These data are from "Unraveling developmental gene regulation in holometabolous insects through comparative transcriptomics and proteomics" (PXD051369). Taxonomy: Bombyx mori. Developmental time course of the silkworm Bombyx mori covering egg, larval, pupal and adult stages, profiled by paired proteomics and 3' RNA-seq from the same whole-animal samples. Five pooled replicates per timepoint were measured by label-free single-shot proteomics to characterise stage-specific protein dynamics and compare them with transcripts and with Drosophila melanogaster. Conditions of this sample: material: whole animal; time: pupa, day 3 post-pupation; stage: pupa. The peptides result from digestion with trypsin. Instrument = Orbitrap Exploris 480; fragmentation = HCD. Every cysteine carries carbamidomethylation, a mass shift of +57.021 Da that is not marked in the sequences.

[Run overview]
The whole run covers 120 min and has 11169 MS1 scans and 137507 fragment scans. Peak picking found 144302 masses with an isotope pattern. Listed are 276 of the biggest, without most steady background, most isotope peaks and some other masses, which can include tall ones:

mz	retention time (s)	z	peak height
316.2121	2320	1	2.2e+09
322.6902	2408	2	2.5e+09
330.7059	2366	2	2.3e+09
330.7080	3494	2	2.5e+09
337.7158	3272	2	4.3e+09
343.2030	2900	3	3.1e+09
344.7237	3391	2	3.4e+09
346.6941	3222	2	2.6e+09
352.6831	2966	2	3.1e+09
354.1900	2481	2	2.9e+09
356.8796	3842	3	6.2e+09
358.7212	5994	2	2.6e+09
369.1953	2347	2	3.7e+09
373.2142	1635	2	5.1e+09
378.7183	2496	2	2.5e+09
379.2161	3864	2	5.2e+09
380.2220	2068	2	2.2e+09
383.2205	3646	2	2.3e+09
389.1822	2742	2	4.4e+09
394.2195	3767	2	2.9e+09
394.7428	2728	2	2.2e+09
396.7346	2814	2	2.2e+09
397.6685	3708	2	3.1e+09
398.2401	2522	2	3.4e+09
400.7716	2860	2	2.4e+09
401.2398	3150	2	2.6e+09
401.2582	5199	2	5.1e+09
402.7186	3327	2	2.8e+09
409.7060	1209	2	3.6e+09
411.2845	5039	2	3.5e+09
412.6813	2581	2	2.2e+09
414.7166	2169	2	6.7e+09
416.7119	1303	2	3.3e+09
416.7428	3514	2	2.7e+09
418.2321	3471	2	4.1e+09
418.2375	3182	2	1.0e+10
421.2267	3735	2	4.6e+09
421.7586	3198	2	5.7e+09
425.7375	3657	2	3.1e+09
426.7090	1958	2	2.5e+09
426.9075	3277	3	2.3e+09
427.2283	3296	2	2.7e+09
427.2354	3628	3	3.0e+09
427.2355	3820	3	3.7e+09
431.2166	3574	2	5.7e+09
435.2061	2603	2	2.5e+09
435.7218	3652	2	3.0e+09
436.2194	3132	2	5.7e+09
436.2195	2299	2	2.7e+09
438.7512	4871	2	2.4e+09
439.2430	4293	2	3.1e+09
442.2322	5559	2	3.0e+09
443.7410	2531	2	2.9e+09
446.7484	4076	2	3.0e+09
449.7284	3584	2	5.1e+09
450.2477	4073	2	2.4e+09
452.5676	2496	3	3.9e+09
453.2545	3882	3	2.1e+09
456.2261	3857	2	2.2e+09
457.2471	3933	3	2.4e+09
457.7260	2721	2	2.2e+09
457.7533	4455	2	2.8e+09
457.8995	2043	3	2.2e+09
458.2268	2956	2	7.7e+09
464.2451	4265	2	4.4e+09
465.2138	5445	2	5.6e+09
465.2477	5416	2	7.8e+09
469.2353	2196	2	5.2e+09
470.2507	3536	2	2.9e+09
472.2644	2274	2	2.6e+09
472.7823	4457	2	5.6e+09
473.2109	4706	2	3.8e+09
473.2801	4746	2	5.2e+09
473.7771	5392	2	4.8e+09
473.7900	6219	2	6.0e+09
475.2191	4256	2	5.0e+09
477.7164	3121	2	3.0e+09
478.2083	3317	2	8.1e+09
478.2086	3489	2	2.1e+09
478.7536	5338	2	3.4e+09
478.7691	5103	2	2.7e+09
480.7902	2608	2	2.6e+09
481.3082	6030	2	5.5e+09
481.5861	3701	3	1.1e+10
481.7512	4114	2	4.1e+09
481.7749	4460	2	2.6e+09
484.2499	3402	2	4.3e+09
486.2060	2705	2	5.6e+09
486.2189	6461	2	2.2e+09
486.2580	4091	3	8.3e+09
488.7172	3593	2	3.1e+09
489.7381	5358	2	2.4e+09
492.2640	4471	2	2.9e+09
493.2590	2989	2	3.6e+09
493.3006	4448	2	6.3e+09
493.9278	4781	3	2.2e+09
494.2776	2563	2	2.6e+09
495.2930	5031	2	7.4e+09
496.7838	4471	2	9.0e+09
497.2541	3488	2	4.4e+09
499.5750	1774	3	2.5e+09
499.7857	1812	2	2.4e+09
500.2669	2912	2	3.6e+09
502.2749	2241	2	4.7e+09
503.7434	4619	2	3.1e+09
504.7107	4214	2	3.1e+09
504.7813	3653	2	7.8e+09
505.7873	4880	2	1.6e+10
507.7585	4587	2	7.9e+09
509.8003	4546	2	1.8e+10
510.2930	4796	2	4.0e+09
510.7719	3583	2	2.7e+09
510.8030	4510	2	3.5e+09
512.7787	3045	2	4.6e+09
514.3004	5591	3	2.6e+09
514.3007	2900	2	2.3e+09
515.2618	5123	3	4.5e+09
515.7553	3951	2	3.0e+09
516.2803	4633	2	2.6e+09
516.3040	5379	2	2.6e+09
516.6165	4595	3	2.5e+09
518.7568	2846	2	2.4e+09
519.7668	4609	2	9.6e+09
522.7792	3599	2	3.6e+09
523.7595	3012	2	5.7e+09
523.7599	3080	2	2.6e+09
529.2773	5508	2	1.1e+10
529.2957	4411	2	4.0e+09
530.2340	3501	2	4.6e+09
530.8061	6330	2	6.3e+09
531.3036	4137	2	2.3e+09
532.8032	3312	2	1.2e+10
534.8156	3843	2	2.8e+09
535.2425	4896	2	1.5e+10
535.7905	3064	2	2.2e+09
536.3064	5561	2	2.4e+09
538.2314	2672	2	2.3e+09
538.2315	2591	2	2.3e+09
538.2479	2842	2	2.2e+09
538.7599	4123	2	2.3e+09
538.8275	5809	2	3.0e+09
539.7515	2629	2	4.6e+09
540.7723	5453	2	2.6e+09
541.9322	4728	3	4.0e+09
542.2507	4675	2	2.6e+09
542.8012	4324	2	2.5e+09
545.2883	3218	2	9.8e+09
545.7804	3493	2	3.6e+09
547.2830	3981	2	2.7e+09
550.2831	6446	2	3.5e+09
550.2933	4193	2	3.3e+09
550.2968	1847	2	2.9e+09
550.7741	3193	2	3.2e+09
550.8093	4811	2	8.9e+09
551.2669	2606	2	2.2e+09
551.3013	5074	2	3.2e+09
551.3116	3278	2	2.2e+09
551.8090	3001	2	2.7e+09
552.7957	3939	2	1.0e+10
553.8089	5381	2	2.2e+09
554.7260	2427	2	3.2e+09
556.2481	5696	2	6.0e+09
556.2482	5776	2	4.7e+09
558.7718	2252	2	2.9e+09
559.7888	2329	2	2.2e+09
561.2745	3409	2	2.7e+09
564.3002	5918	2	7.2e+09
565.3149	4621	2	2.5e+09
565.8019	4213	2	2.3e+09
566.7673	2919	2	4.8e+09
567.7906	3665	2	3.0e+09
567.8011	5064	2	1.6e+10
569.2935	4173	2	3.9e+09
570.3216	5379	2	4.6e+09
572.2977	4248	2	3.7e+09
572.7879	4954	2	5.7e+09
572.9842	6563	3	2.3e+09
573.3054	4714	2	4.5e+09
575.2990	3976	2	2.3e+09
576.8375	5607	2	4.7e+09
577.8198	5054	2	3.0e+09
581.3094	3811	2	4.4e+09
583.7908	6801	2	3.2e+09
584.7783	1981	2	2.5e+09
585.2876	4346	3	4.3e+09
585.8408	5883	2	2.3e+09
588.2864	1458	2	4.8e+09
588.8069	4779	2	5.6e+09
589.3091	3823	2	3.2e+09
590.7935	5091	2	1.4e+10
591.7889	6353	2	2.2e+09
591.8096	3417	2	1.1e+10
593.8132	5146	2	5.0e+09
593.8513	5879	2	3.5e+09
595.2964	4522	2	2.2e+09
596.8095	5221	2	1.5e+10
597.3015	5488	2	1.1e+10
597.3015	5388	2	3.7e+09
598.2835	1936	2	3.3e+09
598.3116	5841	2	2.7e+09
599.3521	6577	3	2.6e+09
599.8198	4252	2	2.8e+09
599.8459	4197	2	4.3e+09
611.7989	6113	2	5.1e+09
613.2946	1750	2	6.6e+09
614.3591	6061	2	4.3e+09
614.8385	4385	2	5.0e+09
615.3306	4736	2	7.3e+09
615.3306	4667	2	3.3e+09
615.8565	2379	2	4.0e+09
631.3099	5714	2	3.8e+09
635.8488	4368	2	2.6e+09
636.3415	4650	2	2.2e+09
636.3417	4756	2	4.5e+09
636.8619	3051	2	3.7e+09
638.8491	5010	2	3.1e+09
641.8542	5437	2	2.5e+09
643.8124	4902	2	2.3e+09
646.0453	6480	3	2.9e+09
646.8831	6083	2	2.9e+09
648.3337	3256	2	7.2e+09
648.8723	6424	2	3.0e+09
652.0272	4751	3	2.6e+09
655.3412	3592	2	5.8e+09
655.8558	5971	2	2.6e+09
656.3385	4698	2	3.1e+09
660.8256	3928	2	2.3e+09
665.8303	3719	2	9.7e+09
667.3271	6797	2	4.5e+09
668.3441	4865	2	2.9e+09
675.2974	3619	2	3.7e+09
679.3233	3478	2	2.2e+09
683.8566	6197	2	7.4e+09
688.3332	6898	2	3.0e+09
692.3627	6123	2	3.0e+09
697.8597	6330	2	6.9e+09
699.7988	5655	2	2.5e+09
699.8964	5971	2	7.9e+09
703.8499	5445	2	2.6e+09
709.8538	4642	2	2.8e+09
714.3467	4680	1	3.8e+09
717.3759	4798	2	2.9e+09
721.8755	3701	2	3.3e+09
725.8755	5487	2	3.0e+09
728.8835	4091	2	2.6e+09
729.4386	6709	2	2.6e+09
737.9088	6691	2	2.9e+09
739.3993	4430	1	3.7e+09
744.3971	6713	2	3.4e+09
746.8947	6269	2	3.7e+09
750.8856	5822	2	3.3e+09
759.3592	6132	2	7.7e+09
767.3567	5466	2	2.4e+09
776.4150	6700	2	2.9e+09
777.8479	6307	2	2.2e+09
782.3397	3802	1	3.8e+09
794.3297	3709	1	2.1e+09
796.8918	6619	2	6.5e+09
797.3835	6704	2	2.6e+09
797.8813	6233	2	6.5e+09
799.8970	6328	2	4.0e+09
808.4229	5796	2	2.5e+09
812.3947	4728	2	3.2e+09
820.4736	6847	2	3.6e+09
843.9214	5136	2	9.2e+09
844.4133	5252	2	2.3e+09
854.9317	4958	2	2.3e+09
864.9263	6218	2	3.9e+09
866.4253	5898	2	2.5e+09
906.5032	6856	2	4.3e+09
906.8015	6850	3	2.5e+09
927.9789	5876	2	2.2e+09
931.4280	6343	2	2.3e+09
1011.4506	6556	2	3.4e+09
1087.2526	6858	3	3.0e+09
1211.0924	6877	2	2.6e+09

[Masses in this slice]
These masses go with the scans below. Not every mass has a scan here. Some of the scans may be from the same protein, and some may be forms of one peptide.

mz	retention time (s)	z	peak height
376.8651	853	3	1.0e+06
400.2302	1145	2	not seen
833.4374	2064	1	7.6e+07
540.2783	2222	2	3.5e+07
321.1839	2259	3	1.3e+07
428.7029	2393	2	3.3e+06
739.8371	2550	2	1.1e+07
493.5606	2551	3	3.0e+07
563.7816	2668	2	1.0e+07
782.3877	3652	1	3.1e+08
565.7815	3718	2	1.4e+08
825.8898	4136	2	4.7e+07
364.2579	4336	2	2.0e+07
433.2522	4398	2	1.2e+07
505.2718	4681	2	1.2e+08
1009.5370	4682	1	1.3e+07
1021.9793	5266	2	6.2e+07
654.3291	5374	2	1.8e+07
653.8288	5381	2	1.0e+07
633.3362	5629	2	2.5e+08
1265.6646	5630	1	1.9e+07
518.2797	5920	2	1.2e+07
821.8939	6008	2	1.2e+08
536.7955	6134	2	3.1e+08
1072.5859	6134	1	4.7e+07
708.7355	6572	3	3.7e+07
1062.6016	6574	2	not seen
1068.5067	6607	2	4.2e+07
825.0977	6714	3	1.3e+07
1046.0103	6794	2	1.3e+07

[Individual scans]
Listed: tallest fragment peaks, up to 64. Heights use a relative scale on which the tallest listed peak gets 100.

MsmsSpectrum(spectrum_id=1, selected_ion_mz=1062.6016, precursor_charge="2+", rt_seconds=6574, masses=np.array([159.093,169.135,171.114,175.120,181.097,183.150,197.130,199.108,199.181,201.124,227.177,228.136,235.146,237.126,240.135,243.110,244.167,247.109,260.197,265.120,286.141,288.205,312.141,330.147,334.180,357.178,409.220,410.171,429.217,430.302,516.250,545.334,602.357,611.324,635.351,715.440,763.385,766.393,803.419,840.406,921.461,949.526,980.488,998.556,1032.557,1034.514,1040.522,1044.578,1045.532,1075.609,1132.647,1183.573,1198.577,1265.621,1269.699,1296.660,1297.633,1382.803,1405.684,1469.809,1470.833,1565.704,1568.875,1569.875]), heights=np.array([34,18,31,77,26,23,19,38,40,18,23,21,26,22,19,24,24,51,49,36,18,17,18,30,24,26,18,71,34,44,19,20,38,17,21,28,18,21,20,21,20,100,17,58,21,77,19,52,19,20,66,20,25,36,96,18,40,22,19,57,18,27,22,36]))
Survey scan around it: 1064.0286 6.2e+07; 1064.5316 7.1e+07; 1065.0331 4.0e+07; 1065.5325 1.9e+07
Ions assigned: 260.197 is y2+ +IK, 430.302 is y4+ +GI, 545.334 is y5+ +N[Deamidated], 602.357 is y6+ +G, 715.440 is y7+ +L, 1075.609 is y11+, 1132.647 is y12+ +G, 1269.699 is y13+ +H, 635.351 is y13++, 1382.803 is y14+ +I, 1469.809 is y15+ +S, 1568.875 is y16+ +V, 949.526 is y19++ +PTM, 227.177 is b2+ +LL, 199.181 is a2+, 286.141 is internal LGN[Deamidated], 429.217 is internal PTMV, 516.250 is internal PTMVS, 1569.875 is y16+ isotope
Sequence: LLPTMVSIHGGGFVLGN[Deamidated]GIIK
Estimated probability: 99%
Protein: Carboxylesterase (692864, Q2F622)

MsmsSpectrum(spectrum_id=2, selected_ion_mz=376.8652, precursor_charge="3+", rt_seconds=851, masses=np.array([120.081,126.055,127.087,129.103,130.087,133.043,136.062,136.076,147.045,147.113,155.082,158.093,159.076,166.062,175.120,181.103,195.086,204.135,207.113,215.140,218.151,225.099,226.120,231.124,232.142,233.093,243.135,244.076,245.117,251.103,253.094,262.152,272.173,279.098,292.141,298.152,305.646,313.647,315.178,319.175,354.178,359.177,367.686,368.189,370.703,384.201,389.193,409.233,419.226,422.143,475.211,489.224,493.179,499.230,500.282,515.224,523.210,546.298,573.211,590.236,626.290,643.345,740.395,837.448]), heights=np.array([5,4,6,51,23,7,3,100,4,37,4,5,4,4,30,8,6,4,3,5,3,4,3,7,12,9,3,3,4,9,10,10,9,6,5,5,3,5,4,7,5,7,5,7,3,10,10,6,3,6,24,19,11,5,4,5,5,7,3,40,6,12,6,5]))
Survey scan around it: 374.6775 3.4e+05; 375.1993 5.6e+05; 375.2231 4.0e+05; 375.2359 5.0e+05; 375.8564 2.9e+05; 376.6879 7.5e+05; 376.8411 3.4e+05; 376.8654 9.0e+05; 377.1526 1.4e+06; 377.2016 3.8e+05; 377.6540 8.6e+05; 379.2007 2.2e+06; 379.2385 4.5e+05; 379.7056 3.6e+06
Ions assigned: 175.120 is y1+ +R, 272.173 is y2+ +P, 409.233 is y3+ +H, 546.298 is y4+ +H, 643.345 is y5+ +P, 740.395 is y6+ +P, 370.703 is y6++, 837.448 is y7+ +P, 419.226 is y7++, 195.086 is b2+ +HG, 292.141 is b3+ +P, 389.193 is b4+ +P, 158.093 is y1-NH3+
Sequence: HGPPPPHHPR
Estimated probability: 99%
Protein: RRM domain-containing protein (A0A8R2C4S0)

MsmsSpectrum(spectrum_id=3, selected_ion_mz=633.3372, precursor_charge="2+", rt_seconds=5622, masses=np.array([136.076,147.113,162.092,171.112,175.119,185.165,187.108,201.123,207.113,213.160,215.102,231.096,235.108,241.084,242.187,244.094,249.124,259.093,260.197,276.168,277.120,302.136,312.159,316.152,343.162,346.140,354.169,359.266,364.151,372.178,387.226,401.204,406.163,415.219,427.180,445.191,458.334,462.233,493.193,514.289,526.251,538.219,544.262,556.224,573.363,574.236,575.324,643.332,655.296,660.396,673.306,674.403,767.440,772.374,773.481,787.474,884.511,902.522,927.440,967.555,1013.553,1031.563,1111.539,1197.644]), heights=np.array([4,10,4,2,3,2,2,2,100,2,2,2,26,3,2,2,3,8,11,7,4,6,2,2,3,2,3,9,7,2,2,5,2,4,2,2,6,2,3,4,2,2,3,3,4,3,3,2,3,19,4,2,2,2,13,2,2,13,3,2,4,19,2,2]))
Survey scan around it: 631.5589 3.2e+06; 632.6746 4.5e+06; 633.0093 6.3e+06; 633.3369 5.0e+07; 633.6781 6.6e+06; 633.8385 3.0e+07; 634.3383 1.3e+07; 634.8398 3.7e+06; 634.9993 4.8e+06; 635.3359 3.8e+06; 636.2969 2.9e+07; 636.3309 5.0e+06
Ions assigned: 147.113 is y1+ +K, 260.197 is y2+ +L, 359.266 is y3+ +V, 458.334 is y4+ +V, 573.363 is y5+ +D, 660.396 is y6+ +S, 773.481 is y7+ +L, 902.522 is y8+ +E, 1031.563 is y9+ +E, 235.108 is b2+ +SF, 364.151 is b3+ +E, 493.193 is b4+ +E, 242.187 is y2-H2O+, 884.511 is y8-H2O+, 1013.553 is y9-H2O+, 346.140 is b3-H2O+, 207.113 is a2+, 185.165 is internal VL-CO, 187.108 is internal DV-CO, 201.123 is internal LS, 213.160 is internal VL, 215.102 is internal DV, 231.096 is internal EE-CO, 241.084 is internal EE-H2O, 249.124 is internal FE-CO, 259.093 is internal EE, 277.120 is internal FE, 302.136 is internal SDV, 316.152 is internal LSD, 354.169 is internal EEL-H2O, 372.178 is internal EEL, 401.204 is internal SDVV, 406.163 is internal FEE, 415.219 is internal LSDV, 445.191 is internal ELSD
Sequence: SFEELSDVVLK
Estimated probability: 99%
Protein: Carboxylesterase (692864, Q2F622)

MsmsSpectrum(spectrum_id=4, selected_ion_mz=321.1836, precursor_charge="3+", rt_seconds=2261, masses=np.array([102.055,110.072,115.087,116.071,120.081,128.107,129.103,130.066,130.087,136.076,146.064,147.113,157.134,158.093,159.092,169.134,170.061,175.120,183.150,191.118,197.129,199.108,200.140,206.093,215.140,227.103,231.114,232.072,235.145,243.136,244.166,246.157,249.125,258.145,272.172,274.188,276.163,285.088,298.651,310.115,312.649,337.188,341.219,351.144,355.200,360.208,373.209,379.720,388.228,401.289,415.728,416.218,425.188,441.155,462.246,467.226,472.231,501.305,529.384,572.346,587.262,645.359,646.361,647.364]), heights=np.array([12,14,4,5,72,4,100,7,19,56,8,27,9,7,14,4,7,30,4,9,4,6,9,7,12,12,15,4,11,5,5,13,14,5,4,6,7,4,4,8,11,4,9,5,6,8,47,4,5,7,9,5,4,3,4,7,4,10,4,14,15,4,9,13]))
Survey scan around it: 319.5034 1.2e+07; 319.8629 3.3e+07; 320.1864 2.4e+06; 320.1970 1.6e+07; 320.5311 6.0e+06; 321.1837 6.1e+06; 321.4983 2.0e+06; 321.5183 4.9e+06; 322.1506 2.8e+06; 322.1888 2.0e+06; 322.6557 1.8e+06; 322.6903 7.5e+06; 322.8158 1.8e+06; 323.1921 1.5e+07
Ions assigned: 147.113 is y1+ +K, 373.209 is y3+ +PE, 501.305 is y4+ +K, 572.346 is y5+ +A, 360.208 is y6++ +F, 243.136 is b2+ +IE, 129.103 is y1-H2O+, 130.087 is y1-NH3+, 258.145 is y2-H2O+, 130.066 is y2-NH3++, 355.200 is y3-H2O+, 415.728 is y7-H2O++, 416.218 is y7-NH3++, 215.140 is a2+, 102.055 is imm(E), 120.081 is imm(F)
Sequence: IEFAKPEK
Estimated probability: 99%
Protein: RRM domain-containing protein (A0A8R2C4S0)

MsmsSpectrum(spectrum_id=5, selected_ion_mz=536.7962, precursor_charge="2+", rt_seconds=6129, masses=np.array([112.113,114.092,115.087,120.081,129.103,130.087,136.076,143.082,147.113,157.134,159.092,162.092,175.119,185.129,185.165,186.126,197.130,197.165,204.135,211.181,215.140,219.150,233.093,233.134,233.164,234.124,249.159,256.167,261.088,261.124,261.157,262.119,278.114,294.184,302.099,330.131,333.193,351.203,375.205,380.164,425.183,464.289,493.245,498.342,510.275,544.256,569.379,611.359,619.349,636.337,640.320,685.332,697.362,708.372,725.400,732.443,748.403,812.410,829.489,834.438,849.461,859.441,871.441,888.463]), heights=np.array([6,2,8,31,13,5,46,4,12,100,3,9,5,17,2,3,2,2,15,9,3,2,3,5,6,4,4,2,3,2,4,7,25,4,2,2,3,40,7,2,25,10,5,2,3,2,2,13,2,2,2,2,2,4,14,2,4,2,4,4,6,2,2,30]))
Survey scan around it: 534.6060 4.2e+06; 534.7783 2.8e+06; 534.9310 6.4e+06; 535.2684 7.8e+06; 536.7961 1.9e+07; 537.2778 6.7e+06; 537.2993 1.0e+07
Ions assigned: 147.113 is y1+ +K, 204.135 is y2+ +G, 351.203 is y3+ +F, 464.289 is y4+ +I, 611.359 is y5+ +F, 725.400 is y6+ +N, 888.463 is y7+ +Y, 185.129 is b2+ +AI, 129.103 is y1-H2O+, 130.087 is y1-NH3+, 186.126 is y2-H2O+, 333.193 is y3-H2O+, 708.372 is y6-NH3+, 871.441 is y7-NH3+, 157.134 is a2+, 234.124 is internal NF-CO, 262.119 is internal NF, 278.114 is internal YN, 375.205 is internal NFI, 425.183 is internal YNF, 120.081 is imm(F), 136.076 is imm(Y)
Sequence: AIYNFIFGK
Estimated probability: 99%
Protein: Carboxylesterase (692864, Q2F622)

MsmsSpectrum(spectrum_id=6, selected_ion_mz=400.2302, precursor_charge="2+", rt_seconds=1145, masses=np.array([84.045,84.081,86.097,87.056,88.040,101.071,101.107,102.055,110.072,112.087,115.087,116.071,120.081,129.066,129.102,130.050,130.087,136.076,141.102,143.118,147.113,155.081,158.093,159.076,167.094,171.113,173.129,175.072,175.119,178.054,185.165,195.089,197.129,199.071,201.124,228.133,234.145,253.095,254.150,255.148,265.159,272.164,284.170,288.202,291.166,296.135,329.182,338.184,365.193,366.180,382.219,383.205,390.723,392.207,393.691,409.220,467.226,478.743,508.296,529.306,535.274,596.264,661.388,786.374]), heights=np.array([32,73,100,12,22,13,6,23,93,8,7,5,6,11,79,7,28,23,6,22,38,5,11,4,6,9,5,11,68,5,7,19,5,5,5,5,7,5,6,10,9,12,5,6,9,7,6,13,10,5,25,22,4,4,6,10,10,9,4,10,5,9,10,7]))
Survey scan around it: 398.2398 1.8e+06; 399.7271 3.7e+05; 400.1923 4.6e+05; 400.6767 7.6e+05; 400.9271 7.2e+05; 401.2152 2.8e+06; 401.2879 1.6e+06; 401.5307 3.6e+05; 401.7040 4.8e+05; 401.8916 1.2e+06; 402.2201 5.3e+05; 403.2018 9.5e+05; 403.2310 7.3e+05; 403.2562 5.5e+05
Ions assigned: 147.113 is y1+ +K, 234.145 is y2+ +S, 291.166 is y3+ +G, 661.388 is y7+, 195.089 is b2+ +HG, 296.135 is b3+ +T, 409.220 is b4+ +L, 129.102 is y1-H2O+, 130.087 is y1-NH3+, 167.094 is a2+, 390.723 is prec-H2O++, 84.081 is imm(K-NH3), 86.097 is imm(L/I), 101.107 is imm(K), 110.072 is imm(H)
Sequence: HGTLVGSK picked at isotope +1
Estimated probability: 99%
Protein: Carboxylesterase (692864, Q2F622)

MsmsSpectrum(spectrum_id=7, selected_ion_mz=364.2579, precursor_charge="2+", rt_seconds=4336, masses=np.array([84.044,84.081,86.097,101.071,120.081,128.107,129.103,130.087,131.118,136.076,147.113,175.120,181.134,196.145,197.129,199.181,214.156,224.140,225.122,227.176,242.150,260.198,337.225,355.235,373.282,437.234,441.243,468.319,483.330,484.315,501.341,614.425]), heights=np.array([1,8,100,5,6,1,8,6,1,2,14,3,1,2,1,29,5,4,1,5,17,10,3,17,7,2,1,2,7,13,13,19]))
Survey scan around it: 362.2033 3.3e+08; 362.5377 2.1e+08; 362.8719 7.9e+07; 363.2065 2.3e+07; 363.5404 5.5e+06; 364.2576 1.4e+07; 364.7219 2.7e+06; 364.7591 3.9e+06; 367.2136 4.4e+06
Ions assigned: no assignments
Sequence: unknown

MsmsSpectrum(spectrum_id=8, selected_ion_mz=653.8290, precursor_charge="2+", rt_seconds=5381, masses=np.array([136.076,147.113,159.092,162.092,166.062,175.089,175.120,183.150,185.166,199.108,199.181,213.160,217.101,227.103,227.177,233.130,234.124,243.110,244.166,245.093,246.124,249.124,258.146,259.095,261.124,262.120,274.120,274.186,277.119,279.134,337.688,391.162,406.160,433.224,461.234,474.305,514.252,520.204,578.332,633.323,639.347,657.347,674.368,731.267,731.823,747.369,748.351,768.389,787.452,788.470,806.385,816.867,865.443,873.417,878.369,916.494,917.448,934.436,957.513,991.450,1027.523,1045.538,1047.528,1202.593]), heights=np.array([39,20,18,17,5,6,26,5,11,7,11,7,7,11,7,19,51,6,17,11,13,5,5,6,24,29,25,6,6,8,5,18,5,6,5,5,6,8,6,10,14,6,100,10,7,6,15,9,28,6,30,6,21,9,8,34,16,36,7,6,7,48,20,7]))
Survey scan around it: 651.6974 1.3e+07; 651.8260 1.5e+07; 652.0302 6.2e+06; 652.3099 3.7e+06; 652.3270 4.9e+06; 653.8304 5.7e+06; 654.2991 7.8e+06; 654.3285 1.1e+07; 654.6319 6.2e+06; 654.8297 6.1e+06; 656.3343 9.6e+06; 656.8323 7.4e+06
Ions assigned: 175.120 is y1+ +R, 674.368 is y6+, 337.688 is y6++, 787.452 is y7+ +L, 916.494 is y8+ +E, 1045.538 is y9+ +E, 262.120 is b2+ +NF, 391.162 is b3+ +E, 520.204 is b4+ +E, 657.347 is y6-NH3+, 1027.523 is y9-H2O+, 245.093 is b2-NH3+, 234.124 is a2+, 406.160 is internal FEE
Sequence: NFEELPSAMLR
Estimated probability: 99%
Protein: Integrin beta epidermal growth factor-like domain-containing protein (A0A8R2M9I8)

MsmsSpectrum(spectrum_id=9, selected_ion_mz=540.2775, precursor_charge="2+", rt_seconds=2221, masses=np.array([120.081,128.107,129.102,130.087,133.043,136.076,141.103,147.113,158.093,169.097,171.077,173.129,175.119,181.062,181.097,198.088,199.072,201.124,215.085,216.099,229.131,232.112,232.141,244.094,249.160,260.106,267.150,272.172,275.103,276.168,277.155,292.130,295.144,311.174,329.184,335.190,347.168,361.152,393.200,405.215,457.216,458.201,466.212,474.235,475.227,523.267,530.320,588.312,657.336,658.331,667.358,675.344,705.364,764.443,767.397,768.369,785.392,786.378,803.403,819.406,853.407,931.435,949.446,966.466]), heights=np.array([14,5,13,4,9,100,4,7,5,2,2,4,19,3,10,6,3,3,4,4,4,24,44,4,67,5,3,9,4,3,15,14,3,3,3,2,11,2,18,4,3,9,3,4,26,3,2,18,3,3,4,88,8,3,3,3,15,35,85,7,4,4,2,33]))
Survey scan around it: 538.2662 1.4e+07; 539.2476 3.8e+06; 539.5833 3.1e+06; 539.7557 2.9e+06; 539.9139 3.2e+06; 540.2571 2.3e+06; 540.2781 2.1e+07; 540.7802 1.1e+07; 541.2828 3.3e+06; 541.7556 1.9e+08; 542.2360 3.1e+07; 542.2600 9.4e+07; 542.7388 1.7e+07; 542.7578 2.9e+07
Ions assigned: 175.119 is y1+ +R, 232.141 is y2+ +G, 347.168 is y3+ +D, 475.227 is y4+ +Q, 588.312 is y5+ +I, 675.344 is y6+ +S, 803.403 is y7+ +Q, 966.466 is y8+ +Y, 277.155 is b2+ +IY, 405.215 is b3+ +Q, 158.093 is y1-NH3+, 457.216 is y4-H2O+, 458.201 is y4-NH3+, 657.336 is y6-H2O+, 785.392 is y7-H2O+, 786.378 is y7-NH3+, 393.200 is y7-H2O++, 949.446 is y8-NH3+, 474.235 is b4-H2O+, 249.160 is a2+, 173.129 is internal SI-CO, 198.088 is internal QS-H2O, 201.124 is internal SI, 216.099 is internal QS, 244.094 is internal QD, 292.130 is internal YQ, 311.174 is internal QSI-H2O, 329.184 is internal QSI, 136.076 is imm(Y)
Sequence: IYQSIQDGR
Estimated probability: 99%
Protein: Ras-related protein Rab-14 (A0A8R2AMG7)

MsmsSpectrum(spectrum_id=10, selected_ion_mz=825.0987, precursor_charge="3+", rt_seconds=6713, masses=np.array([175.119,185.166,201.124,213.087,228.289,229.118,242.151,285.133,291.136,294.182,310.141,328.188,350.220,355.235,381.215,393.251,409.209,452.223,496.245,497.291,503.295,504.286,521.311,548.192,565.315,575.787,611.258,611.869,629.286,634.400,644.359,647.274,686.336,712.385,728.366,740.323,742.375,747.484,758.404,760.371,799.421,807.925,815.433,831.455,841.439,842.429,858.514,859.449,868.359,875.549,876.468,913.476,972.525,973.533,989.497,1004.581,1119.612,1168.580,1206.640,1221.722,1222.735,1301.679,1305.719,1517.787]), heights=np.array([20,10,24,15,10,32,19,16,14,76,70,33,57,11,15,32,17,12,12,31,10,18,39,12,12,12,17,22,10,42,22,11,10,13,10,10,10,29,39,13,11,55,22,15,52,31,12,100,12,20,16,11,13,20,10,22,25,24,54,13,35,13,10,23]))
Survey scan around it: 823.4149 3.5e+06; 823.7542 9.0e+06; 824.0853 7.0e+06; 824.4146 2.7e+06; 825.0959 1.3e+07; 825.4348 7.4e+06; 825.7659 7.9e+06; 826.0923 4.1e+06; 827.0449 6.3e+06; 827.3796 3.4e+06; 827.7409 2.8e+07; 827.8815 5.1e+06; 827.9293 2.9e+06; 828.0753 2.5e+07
Ions assigned: 294.182 is y2+ +FK, 393.251 is y3+ +V, 521.311 is y4+ +Q, 634.400 is y5+ +L, 747.484 is y6+ +L, 875.549 is y7+ +Q, 1004.581 is y8+ +E, 1119.612 is y9+ +D, 1206.640 is y10+ +S, 1305.719 is y11+ +V, 1517.787 is y13+ +PD, 807.925 is y14++ +P, 350.220 is b3+ +VLH, 497.291 is b4+ +F, 644.359 is b5+ +F, 758.404 is b6+ +N, 859.449 is b7+ +T, 1168.580 is b10+ +PPD, 504.286 is y4-NH3+, 858.514 is y7-NH3+, 799.421 is y14-NH3++, 841.439 is b7-H2O+, 842.429 is b7-NH3+, 575.787 is b10-H2O++, 185.166 is a2+, 831.455 is a7+, 213.087 is internal PD, 242.151 is internal QL, 285.133 is internal HF, 310.141 is internal PPD, 355.235 is internal QLL, 409.209 is internal PPDV, 496.245 is internal PPDVS
Sequence: VLHFFNTPPDVSDEQLLQVFK
Estimated probability: 99%
Protein: RRM domain-containing protein (A0A8R2C4S0)

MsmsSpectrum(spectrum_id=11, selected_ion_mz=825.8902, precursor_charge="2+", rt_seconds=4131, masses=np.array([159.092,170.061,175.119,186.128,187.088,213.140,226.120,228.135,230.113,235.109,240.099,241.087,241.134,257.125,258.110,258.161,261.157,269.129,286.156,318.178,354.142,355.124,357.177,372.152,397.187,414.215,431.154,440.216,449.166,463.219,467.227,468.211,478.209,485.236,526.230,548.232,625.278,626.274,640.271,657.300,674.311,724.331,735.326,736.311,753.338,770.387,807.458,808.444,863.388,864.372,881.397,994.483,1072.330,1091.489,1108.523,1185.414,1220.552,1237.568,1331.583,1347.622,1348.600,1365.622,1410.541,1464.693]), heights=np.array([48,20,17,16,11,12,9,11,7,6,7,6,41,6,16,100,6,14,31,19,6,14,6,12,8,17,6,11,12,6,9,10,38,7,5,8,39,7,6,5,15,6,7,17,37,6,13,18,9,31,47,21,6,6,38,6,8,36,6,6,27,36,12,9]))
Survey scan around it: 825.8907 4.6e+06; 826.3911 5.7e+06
Ions assigned: 261.157 is y2+ +NK, 318.178 is y3+ +G, 478.209 is y4+ +C, 625.278 is y5+ +F, 753.338 is y6+ +Q, 881.397 is y7+ +Q, 994.483 is y8+ +I, 1108.523 is y9+ +N, 1237.568 is y10+ +E, 1365.622 is y11+ +Q, 1464.693 is y12+ +V, 286.156 is b2+ +WV, 414.215 is b3+ +Q, 657.300 is b5+ +EN, 770.387 is b6+ +I, 736.311 is y6-NH3+, 864.372 is y7-NH3+, 1091.489 is y9-NH3+, 1220.552 is y10-NH3+, 1347.622 is y11-H2O+, 1348.600 is y11-NH3+, 674.311 is y11-H2O++, 397.187 is b3-NH3+, 526.230 is b4-NH3+, 640.271 is b5-NH3+, 258.161 is a2+, 228.135 is internal VQ, 230.113 is internal QE-CO, 240.099 is internal QE-H2O, 257.125 is internal QQ, 258.110 is internal QE, 354.142 is internal QEN-H2O, 357.177 is internal VQE, 372.152 is internal QEN, 485.236 is internal QENI, 159.092 is imm(W)
Sequence: WVQENIQQFCGNK
Estimated probability: 99%
Protein: Carboxylesterase (692864, Q2F622)

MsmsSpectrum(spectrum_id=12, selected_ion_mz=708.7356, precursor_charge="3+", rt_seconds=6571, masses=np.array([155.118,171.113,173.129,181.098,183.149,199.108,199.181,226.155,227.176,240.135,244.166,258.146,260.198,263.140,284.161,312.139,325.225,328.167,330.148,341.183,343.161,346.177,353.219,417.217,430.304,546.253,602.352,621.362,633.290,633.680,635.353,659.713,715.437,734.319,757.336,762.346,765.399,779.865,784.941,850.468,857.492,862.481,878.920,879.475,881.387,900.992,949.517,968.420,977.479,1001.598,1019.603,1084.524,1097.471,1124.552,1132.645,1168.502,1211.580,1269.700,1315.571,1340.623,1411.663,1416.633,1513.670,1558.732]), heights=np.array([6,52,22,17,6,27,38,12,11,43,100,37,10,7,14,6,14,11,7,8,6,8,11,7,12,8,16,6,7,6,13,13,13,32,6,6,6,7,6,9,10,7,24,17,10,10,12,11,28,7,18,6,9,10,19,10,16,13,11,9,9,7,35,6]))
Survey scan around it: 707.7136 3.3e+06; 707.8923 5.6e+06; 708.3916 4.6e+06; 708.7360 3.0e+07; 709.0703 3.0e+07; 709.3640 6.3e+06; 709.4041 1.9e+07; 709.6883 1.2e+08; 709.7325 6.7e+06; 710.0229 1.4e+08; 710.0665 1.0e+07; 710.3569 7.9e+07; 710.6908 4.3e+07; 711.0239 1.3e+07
Same neutral mass as scan 1, at another charge and at about the same time. The peaks in common include scan 1's y2+, y4+, y6+, y7+, y12+, y13+, y13++ and y19++.
Ions assigned: 260.198 is y2+ +IK, 430.304 is y4+ +GI, 602.352 is y6+ +GN[Deamidated], 715.437 is y7+ +L, 1132.645 is y12+, 1269.700 is y13+ +H, 635.353 is y13++, 784.941 is y16++ +VSI, 850.468 is y17++ +M, 900.992 is y18++ +T, 949.517 is y19++ +P, 227.176 is b2+ +LL, 199.181 is a2+
Sequence: LLPTMVSIHGGGFVLGN[Deamidated]GIIK
Estimated probability: 98%
Protein: Carboxylesterase (692864, Q2F622)

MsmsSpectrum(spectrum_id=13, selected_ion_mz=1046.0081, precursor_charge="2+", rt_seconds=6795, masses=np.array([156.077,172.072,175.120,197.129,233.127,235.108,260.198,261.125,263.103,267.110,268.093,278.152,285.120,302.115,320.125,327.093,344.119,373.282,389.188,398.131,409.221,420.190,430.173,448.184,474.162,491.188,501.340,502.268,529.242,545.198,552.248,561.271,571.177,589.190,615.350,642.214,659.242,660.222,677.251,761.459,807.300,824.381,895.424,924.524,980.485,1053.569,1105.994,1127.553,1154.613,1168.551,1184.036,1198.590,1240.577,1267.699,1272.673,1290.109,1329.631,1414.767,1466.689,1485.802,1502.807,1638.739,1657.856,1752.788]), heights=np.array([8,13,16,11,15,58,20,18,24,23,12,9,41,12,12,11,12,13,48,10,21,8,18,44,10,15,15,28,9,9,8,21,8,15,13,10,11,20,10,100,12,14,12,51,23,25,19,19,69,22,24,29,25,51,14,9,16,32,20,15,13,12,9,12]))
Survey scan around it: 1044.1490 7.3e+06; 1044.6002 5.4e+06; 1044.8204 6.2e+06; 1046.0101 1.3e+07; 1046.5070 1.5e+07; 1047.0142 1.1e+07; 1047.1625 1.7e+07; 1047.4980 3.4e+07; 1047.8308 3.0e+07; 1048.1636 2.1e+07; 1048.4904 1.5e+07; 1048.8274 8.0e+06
Ions assigned: 260.198 is y2+ +LK, 373.282 is y3+ +I, 501.340 is y4+ +Q, 761.459 is y6+ +PY, 924.524 is y7+ +Y, 1053.569 is y8+ +E, 1154.613 is y9+ +T, 1267.699 is y10+ +L, 1414.767 is y11+ +F, 1485.802 is y12+ +A, 1657.856 is y14+ +GD, 263.103 is b2+ +DF, 320.125 is b3+ +G, 491.188 is b5+ +NG, 677.251 is b7+ +DA, 302.115 is b3-H2O+, 474.162 is b5-NH3+, 589.190 is b6-NH3+, 659.242 is b7-H2O+, 660.222 is b7-NH3+, 807.300 is b8-NH3+, 235.108 is a2+, 172.072 is internal GN, 233.127 is internal YP-CO, 261.125 is internal YP, 344.119 is internal GNGD, 502.268 is internal PYQI, 552.248 is internal YPYQ, 615.350 is internal PYQIL
Sequence: DFGNGDAFLTEYPYQILK
Estimated probability: 99%
Protein: Carboxylesterase (692864, Q2F622)

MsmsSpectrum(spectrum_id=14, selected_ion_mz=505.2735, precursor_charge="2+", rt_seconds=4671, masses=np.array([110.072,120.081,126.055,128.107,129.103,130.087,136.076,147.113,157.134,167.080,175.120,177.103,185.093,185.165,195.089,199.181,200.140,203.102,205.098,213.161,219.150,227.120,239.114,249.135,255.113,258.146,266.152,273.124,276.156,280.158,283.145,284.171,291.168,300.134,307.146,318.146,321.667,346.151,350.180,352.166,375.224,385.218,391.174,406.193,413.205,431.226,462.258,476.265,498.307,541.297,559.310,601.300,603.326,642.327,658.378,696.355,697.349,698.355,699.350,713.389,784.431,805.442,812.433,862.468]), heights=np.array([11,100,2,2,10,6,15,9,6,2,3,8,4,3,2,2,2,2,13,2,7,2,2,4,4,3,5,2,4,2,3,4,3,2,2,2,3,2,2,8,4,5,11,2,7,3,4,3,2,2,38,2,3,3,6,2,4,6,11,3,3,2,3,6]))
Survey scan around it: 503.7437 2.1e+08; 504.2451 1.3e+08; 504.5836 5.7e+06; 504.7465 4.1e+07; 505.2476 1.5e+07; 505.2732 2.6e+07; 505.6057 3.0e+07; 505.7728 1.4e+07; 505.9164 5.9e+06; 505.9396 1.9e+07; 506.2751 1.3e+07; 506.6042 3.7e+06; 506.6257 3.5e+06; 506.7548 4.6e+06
Ions assigned: 147.113 is y1+ +K, 276.156 is y2+ +E, 375.224 is y3+ +V, 462.258 is y4+ +S, 559.310 is y5+ +P, 280.158 is y5++, 658.378 is y6+ +V, 805.442 is y7+ +F, 862.468 is y8+ +G, 205.098 is b2+ +FG, 352.166 is b3+ +F, 129.103 is y1-H2O+, 130.087 is y1-NH3+, 258.146 is y2-H2O+, 541.297 is y5-H2O+, 177.103 is a2+, 167.080 is internal PS-H2O, 185.093 is internal PS, 413.205 is internal PSVE, 120.081 is imm(F)
Sequence: FGFVPSVEK
Estimated probability: 99%
Protein: Carboxylesterase (692864, Q2F622)

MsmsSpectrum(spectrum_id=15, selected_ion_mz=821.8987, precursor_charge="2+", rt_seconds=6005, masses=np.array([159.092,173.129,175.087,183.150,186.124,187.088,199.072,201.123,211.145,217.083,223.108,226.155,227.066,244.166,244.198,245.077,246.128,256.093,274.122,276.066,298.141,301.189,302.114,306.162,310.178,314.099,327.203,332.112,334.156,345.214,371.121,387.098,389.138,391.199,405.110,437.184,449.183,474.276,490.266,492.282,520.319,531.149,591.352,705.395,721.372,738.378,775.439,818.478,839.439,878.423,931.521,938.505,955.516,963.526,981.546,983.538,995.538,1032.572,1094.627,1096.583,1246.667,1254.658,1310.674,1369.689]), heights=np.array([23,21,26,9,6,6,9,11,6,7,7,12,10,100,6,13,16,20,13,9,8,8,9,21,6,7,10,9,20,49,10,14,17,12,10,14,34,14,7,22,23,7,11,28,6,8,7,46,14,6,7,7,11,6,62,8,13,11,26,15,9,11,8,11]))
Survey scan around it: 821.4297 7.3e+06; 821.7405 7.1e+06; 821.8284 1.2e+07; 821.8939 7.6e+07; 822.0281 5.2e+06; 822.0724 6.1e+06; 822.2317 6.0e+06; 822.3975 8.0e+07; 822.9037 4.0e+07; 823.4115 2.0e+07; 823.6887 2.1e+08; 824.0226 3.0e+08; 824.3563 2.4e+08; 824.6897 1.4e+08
Ions assigned: 244.166 is y2+ +PK, 345.214 is y3+ +T, 492.282 is y4+ +F, 591.352 is y5+ +V, 705.395 is y6+ +N, 818.478 is y7+ +L, 981.546 is y8+ +Y, 1094.627 is y9+ +L, 1254.658 is y10+ +C, 1369.689 is y11+ +D, 226.155 is y2-H2O+, 327.203 is y3-H2O+, 474.276 is y4-H2O+, 963.526 is y8-H2O+, 256.093 is b3-H2O+, 371.121 is b4-H2O+, 531.149 is b5-H2O+, 199.072 is internal SE-H2O, 217.083 is internal SE, 227.066 is internal ED-H2O, 245.077 is internal ED, 246.128 is internal CL-CO, 274.122 is internal CL, 276.066 is internal DC, 314.099 is internal SED-H2O, 332.112 is internal SED, 387.098 is internal EDC-H2O, 391.199 is internal YLN, 405.110 is internal EDC, 437.184 is internal CLY, 490.266 is internal YLNV
Sequence: GSEDCLYLNVFTPK
Estimated probability: 90%
Protein: Carboxylesterase (692864, Q2F622)

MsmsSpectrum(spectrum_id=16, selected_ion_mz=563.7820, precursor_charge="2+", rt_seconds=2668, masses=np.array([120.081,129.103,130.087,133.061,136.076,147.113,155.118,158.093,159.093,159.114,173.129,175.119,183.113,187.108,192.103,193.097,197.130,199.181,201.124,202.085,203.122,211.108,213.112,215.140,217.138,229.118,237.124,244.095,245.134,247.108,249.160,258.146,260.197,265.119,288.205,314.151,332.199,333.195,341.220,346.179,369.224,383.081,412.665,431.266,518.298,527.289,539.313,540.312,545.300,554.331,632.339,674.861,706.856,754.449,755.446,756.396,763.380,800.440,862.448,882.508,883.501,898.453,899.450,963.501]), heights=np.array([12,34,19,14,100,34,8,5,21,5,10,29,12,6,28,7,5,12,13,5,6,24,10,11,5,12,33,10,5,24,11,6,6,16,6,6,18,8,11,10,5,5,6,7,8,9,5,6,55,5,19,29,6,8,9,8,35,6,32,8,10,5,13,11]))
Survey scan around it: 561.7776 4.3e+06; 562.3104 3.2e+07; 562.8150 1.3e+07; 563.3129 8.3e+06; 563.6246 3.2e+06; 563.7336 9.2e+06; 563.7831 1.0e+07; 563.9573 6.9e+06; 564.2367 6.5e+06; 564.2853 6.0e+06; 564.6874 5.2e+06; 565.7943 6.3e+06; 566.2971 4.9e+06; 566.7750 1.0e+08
Ions assigned: 147.113 is y1+ +K, 332.199 is y3+ +GQ, 431.266 is y4+ +V, 518.298 is y5+ +S, 632.339 is y6+ +N, 763.380 is y7+ +M, 862.448 is y8+ +V, 963.501 is y9+ +T, 265.119 is b2+ +YT, 129.103 is y1-H2O+, 130.087 is y1-NH3+, 258.146 is y2-NH3+, 247.108 is b2-H2O+, 346.179 is b3-H2O+, 237.124 is a2+, 159.114 is internal SV-CO, 173.129 is internal TV-CO, 183.113 is internal TV-H2O, 187.108 is internal SV, 201.124 is internal TV, 136.076 is imm(Y)
Sequence: YTVMNSVGQK
Estimated probability: 99%
Protein: Phospholipid scramblase (A0A8R1WJF9)

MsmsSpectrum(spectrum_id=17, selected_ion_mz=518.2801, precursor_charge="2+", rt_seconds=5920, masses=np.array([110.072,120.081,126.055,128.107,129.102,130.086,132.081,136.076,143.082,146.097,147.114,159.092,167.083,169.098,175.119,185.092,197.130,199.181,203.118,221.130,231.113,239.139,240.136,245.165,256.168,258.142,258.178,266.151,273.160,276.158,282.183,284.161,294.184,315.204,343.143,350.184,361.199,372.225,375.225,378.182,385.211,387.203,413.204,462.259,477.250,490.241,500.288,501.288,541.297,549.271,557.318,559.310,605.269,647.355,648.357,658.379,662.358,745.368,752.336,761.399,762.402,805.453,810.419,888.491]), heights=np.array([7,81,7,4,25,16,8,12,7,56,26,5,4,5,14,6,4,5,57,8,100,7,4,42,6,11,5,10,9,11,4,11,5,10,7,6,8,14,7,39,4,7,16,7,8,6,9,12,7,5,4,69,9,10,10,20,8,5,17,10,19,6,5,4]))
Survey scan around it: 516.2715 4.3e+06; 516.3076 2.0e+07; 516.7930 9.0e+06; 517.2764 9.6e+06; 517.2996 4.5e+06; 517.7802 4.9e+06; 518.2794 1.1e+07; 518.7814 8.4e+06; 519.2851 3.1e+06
Compared with scan 14, the neutral mass is about 26.01 Da heavier. Recurring here: scan 14's y1+, y2+, y3+, y4+, y5+, y6+ and y7+. Moved by the same mass: that scan's b2+ to 231.113, b3+ to 378.182.
Ions assigned: 147.114 is y1+ +K, 276.158 is y2+ +E, 375.225 is y3+ +V, 462.259 is y4+ +S, 559.310 is y5+ +P, 658.379 is y6+ +V, 805.453 is y7+ +F, 231.113 is b2+ +[Delta:H(2)C(2)]-FG, 378.182 is b3+ +F, 477.250 is b4+ +V, 129.102 is y1-H2O+, 130.086 is y1-NH3+, 258.142 is y2-H2O+, 541.297 is y5-H2O+, 146.097 is a1+, 203.118 is a2+, 350.184 is a3+, 167.083 is internal PS-H2O, 185.092 is internal PS, 197.130 is internal VP, 266.151 is internal VPS-H2O, 284.161 is internal VPS, 413.204 is internal PSVE, 120.081 is imm(F)
Sequence: [Delta:H(2)C(2)]-FGFVPSVEK
Estimated probability: 80%
Protein: Carboxylesterase (692864, Q2F622), if the peptide is right

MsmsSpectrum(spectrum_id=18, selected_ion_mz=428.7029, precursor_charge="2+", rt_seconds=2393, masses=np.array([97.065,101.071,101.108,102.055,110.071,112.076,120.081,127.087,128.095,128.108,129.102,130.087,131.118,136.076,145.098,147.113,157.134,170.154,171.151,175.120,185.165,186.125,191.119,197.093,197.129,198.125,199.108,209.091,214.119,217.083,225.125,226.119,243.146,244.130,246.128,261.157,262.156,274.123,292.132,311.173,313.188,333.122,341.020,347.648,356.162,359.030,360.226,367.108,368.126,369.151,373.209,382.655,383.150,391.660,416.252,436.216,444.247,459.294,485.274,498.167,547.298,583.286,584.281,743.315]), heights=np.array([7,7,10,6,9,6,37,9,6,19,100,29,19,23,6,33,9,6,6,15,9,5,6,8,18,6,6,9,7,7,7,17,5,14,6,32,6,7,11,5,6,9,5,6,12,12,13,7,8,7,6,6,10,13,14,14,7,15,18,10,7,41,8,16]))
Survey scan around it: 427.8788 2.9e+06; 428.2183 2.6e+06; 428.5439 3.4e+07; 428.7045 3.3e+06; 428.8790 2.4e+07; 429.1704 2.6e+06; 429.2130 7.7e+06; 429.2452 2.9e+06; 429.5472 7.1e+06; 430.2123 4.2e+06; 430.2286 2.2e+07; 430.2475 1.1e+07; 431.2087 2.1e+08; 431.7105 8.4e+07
Ions assigned: 175.120 is y1+ +R, 436.216 is y4+ +SSS, 583.286 is y5+ +F, 743.315 is y6+ +C, 274.123 is b2+ +LC, 246.128 is a2+, 120.081 is imm(F)
Sequence: LCFSSSR
Estimated probability: 95%
Protein: RRM domain-containing protein (A0A8R2C4S0)

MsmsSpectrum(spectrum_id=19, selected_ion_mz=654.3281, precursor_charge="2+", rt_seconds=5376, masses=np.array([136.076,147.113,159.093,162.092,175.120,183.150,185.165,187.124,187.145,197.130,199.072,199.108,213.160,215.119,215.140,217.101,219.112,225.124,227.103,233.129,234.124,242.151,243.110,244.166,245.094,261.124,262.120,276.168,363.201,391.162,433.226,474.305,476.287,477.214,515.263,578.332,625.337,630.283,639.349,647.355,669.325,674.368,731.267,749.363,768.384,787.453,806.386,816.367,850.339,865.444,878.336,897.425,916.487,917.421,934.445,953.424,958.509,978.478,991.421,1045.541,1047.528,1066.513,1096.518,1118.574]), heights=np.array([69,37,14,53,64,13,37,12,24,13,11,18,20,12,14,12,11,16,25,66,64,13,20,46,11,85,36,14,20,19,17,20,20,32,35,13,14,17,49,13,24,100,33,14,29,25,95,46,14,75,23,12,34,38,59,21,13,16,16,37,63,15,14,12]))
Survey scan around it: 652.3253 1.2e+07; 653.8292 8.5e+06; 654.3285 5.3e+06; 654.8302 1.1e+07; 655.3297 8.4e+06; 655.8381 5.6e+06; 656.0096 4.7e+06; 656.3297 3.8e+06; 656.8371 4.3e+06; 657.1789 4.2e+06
Ions assigned: 175.120 is y1+ +R, 674.368 is y6+, 787.453 is y7+ +L, 916.487 is y8+ +E, 1045.541 is y9+ +E, 262.120 is b2+ +NF, 391.162 is b3+ +E, 245.094 is b2-NH3+, 234.124 is a2+
Sequence: NFEELPSAMLR picked at isotope +1
Estimated probability: 99%
Protein: Integrin beta epidermal growth factor-like domain-containing protein (A0A8R2M9I8)

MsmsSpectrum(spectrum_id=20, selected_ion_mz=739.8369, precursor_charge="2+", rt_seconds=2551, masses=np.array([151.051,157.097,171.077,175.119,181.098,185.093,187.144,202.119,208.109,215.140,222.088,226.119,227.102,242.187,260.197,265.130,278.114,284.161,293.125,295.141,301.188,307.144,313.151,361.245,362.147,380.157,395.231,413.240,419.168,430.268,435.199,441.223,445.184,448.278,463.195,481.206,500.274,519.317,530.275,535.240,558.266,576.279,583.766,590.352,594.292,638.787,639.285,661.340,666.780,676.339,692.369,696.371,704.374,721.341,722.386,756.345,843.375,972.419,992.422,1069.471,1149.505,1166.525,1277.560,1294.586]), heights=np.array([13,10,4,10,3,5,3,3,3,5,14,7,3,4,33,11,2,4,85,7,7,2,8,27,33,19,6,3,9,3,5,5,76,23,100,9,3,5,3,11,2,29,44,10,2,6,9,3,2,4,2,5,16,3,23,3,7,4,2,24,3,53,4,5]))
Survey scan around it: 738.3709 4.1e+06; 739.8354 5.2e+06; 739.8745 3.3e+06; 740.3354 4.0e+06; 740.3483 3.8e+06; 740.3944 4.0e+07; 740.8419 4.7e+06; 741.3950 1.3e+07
Ions assigned: 175.119 is y1+ +R, 441.223 is y3+ +HE, 756.345 is y5+ +WE, 843.375 is y6+ +S, 972.419 is y7+ +E, 1069.471 is y8+ +P, 535.240 is y8++, 1166.525 is y9+ +P, 583.766 is y9++, 1294.586 is y10+ +Q, 185.093 is b2+ +SP, 313.151 is b3+ +Q, 1149.505 is y9-NH3+, 1277.560 is y10-NH3+, 638.787 is y10-H2O++, 639.285 is y10-NH3++, 295.141 is b3-H2O+, 157.097 is a2+
Sequence: SPQPPESWEHER
Estimated probability: 99%
Protein: Carboxylesterase (692864, Q2F622)

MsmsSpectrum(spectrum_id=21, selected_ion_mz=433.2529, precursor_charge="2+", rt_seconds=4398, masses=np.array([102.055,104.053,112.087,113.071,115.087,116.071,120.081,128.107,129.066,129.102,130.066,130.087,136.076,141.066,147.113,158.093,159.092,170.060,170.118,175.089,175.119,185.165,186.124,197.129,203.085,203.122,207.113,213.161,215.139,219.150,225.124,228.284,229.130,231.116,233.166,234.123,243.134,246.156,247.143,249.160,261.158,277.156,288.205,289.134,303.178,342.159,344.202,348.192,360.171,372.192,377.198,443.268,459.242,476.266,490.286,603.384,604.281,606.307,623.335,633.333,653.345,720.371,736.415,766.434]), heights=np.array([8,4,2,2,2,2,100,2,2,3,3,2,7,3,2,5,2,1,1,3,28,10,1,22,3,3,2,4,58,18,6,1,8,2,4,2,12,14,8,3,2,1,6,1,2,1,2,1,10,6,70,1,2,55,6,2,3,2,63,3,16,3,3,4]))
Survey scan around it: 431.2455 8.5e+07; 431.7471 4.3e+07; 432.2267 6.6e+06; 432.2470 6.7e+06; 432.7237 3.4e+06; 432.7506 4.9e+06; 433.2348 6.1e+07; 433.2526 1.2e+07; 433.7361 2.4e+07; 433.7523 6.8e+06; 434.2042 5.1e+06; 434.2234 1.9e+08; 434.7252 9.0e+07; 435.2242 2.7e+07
Ions assigned: 175.119 is y1+ +R, 377.198 is y3+ +AM, 490.286 is y4+ +L, 653.345 is y5+ +Y, 766.434 is y6+ +L, 213.161 is b2+ +VL, 158.093 is y1-NH3+, 289.134 is y2-NH3+, 360.171 is y3-NH3+, 185.165 is a2+, 348.192 is internal YLA, 104.053 is imm(M), 112.087 is imm(R-NH3), 136.076 is imm(Y)
Sequence: VLYLAMR
Estimated probability: 98%
Protein: Integrin beta epidermal growth factor-like domain-containing protein (A0A8R2M9I8)

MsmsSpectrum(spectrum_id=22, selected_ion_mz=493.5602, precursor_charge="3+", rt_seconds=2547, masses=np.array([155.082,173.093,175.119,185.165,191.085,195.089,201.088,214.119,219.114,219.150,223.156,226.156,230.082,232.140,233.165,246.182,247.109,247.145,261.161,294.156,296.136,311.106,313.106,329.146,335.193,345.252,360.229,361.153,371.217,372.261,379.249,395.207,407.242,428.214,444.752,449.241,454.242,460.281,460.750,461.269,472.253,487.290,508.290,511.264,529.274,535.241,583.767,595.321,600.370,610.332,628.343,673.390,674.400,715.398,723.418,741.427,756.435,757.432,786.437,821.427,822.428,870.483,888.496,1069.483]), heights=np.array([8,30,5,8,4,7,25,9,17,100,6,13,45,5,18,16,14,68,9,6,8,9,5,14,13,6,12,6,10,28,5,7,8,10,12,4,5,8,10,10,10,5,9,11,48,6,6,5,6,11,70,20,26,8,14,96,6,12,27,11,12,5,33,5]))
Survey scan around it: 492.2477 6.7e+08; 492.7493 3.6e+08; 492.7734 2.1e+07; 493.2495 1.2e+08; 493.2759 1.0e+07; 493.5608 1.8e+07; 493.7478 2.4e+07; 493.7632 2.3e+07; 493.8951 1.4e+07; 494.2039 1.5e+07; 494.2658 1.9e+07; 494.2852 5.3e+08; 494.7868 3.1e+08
Same neutral mass as scan 20, at another charge and at about the same time. Recurring here: scan 20's y1+, y8+, y8++ and y9++.
Ions assigned: 175.119 is y1+ +R, 1069.483 is y8+, 535.241 is y8++, 583.767 is y9++ +P
Sequence: SPQPPESWEHER
Estimated probability: 90%
Protein: Carboxylesterase (692864, Q2F622)
Further peaks fit a co-eluting peptide: VFLVGHTSK (2+), giving 247.145 is b2+, 335.193 is y3+, 360.229 is b3+, 472.253 is y4+, 529.274 is y5+, 628.343 is y6+, 741.427 is y7+, 888.496 is y8+

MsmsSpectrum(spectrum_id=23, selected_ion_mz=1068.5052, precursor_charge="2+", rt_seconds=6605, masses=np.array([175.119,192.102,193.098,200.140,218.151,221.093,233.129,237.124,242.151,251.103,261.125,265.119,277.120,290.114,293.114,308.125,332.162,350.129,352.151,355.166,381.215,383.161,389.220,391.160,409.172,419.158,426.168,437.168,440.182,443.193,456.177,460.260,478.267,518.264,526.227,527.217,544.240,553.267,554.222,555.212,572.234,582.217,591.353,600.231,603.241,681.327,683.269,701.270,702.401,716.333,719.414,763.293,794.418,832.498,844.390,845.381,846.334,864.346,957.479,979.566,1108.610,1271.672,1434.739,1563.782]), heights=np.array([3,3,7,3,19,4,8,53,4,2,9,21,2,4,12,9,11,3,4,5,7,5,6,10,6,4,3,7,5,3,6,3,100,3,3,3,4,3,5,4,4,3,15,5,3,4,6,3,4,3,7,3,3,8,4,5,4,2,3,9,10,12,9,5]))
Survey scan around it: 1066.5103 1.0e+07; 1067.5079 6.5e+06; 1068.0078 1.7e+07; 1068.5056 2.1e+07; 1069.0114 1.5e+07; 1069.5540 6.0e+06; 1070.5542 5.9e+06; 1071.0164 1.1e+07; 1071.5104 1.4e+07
Ions assigned: 218.151 is y2+ +AK, 381.215 is y3+ +Y, 478.267 is y4+ +P, 591.353 is y5+ +I, 719.414 is y6+ +Q, 832.498 is y7+ +L, 979.566 is y8+ +F, 1108.610 is y9+ +E, 1271.672 is y10+ +Y, 1434.739 is y11+ +Y, 1563.782 is y12+ +E, 265.119 is b2+ +TY, 352.151 is b3+ +S, 409.172 is b4+ +G, 572.234 is b5+ +Y, 864.346 is b7+ +EY, 200.140 is y2-H2O+, 460.260 is y4-H2O+, 391.160 is b4-H2O+, 554.222 is b5-H2O+, 683.269 is b6-H2O+, 846.334 is b7-H2O+, 237.124 is a2+, 544.240 is a5+, 193.098 is internal GY-CO, 221.093 is internal GY, 233.129 is internal PY-CO, 242.151 is internal LQ, 251.103 is internal YS, 261.125 is internal PY, 277.120 is internal EF, 290.114 is internal YSG-H2O, 293.114 is internal YE, 308.125 is internal YSG, 332.162 is internal PYA, 389.220 is internal FLQ, 437.168 is internal SGYE, 440.182 is internal YEF, 456.177 is internal YEY, 518.264 is internal EFLQ, 553.267 is internal YEFL
Sequence: TYSGYEYYEFLQIPYAK picked at isotope +1
Estimated probability: 99%
Protein: Carboxylesterase (692864, Q2F622)

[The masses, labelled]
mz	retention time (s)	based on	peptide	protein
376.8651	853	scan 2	HGPPPPHHPR	RRM domain-containing protein (A0A8R2C4S0)
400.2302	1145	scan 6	HGTLVGSK picked at isotope +1	Carboxylesterase (Q2F622)
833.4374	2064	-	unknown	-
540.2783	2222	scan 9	IYQSIQDGR	Ras-related protein Rab-14 (A0A8R2AMG7)
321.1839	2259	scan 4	IEFAKPEK	RRM domain-containing protein (A0A8R2C4S0)
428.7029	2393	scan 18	LCFSSSR	RRM domain-containing protein (A0A8R2C4S0)
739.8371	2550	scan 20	SPQPPESWEHER	Carboxylesterase (Q2F622)
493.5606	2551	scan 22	SPQPPESWEHER	Carboxylesterase (Q2F622)
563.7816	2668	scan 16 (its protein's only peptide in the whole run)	YTVMNSVGQK	Phospholipid scramblase (A0A8R1WJF9) (rests on one peptide)
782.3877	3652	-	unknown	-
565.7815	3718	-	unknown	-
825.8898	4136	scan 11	WVQENIQQFCGNK	Carboxylesterase (Q2F622)
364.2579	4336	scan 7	unknown	-
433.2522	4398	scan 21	VLYLAMR	Integrin beta epidermal growth factor-like domain-containing protein (A0A8R2M9I8)
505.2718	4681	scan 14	FGFVPSVEK	Carboxylesterase (Q2F622)
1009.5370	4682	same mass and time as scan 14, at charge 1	FGFVPSVEK	Carboxylesterase (Q2F622)
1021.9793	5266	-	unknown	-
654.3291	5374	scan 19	NFEELPSAMLR picked at isotope +1	Integrin beta epidermal growth factor-like domain-containing protein (A0A8R2M9I8)
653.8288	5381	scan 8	NFEELPSAMLR	Integrin beta epidermal growth factor-like domain-containing protein (A0A8R2M9I8)
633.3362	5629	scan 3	SFEELSDVVLK	Carboxylesterase (Q2F622)
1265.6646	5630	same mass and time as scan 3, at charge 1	SFEELSDVVLK	Carboxylesterase (Q2F622)
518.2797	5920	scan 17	[Delta:H(2)C(2)]-FGFVPSVEK (uncertain)	Carboxylesterase (Q2F622), if the peptide is right
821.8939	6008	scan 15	GSEDCLYLNVFTPK	Carboxylesterase (Q2F622)
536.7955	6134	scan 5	AIYNFIFGK	Carboxylesterase (Q2F622)
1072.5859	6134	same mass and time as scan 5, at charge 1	AIYNFIFGK	Carboxylesterase (Q2F622)
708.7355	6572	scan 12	LLPTMVSIHGGGFVLGN[Deamidated]GIIK	Carboxylesterase (Q2F622)
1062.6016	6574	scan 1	LLPTMVSIHGGGFVLGN[Deamidated]GIIK	Carboxylesterase (Q2F622)
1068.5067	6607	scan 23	TYSGYEYYEFLQIPYAK picked at isotope +1	Carboxylesterase (Q2F622)
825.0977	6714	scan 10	VLHFFNTPPDVSDEQLLQVFK	RRM domain-containing protein (A0A8R2C4S0)
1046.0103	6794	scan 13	DFGNGDAFLTEYPYQILK	Carboxylesterase (Q2F622)

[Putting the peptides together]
- Scans 1, 3, 5, 6, 11, 12, 13, 14, 15, 20, 22 and 23: 10 peptides of Carboxylesterase (692864, Q2F622). These scans cover residues 25-32, 35-51, 61-72, 95-108, 115-135, 185-197, 267-286 and 298-324 of its 540 residues. Scan 17 may belong here too.
- Scans 2, 4, 10 and 18: 4 peptides of RRM domain-containing protein (A0A8R2C4S0). These scans cover residues 117-124, 217-226, 386-406 and 464-470 of its 502 residues.
- Scans 8, 19 and 21: 2 peptides of Integrin beta epidermal growth factor-like domain-containing protein (A0A8R2M9I8). These scans cover residues 55-65 and 371-377 of its 471 residues.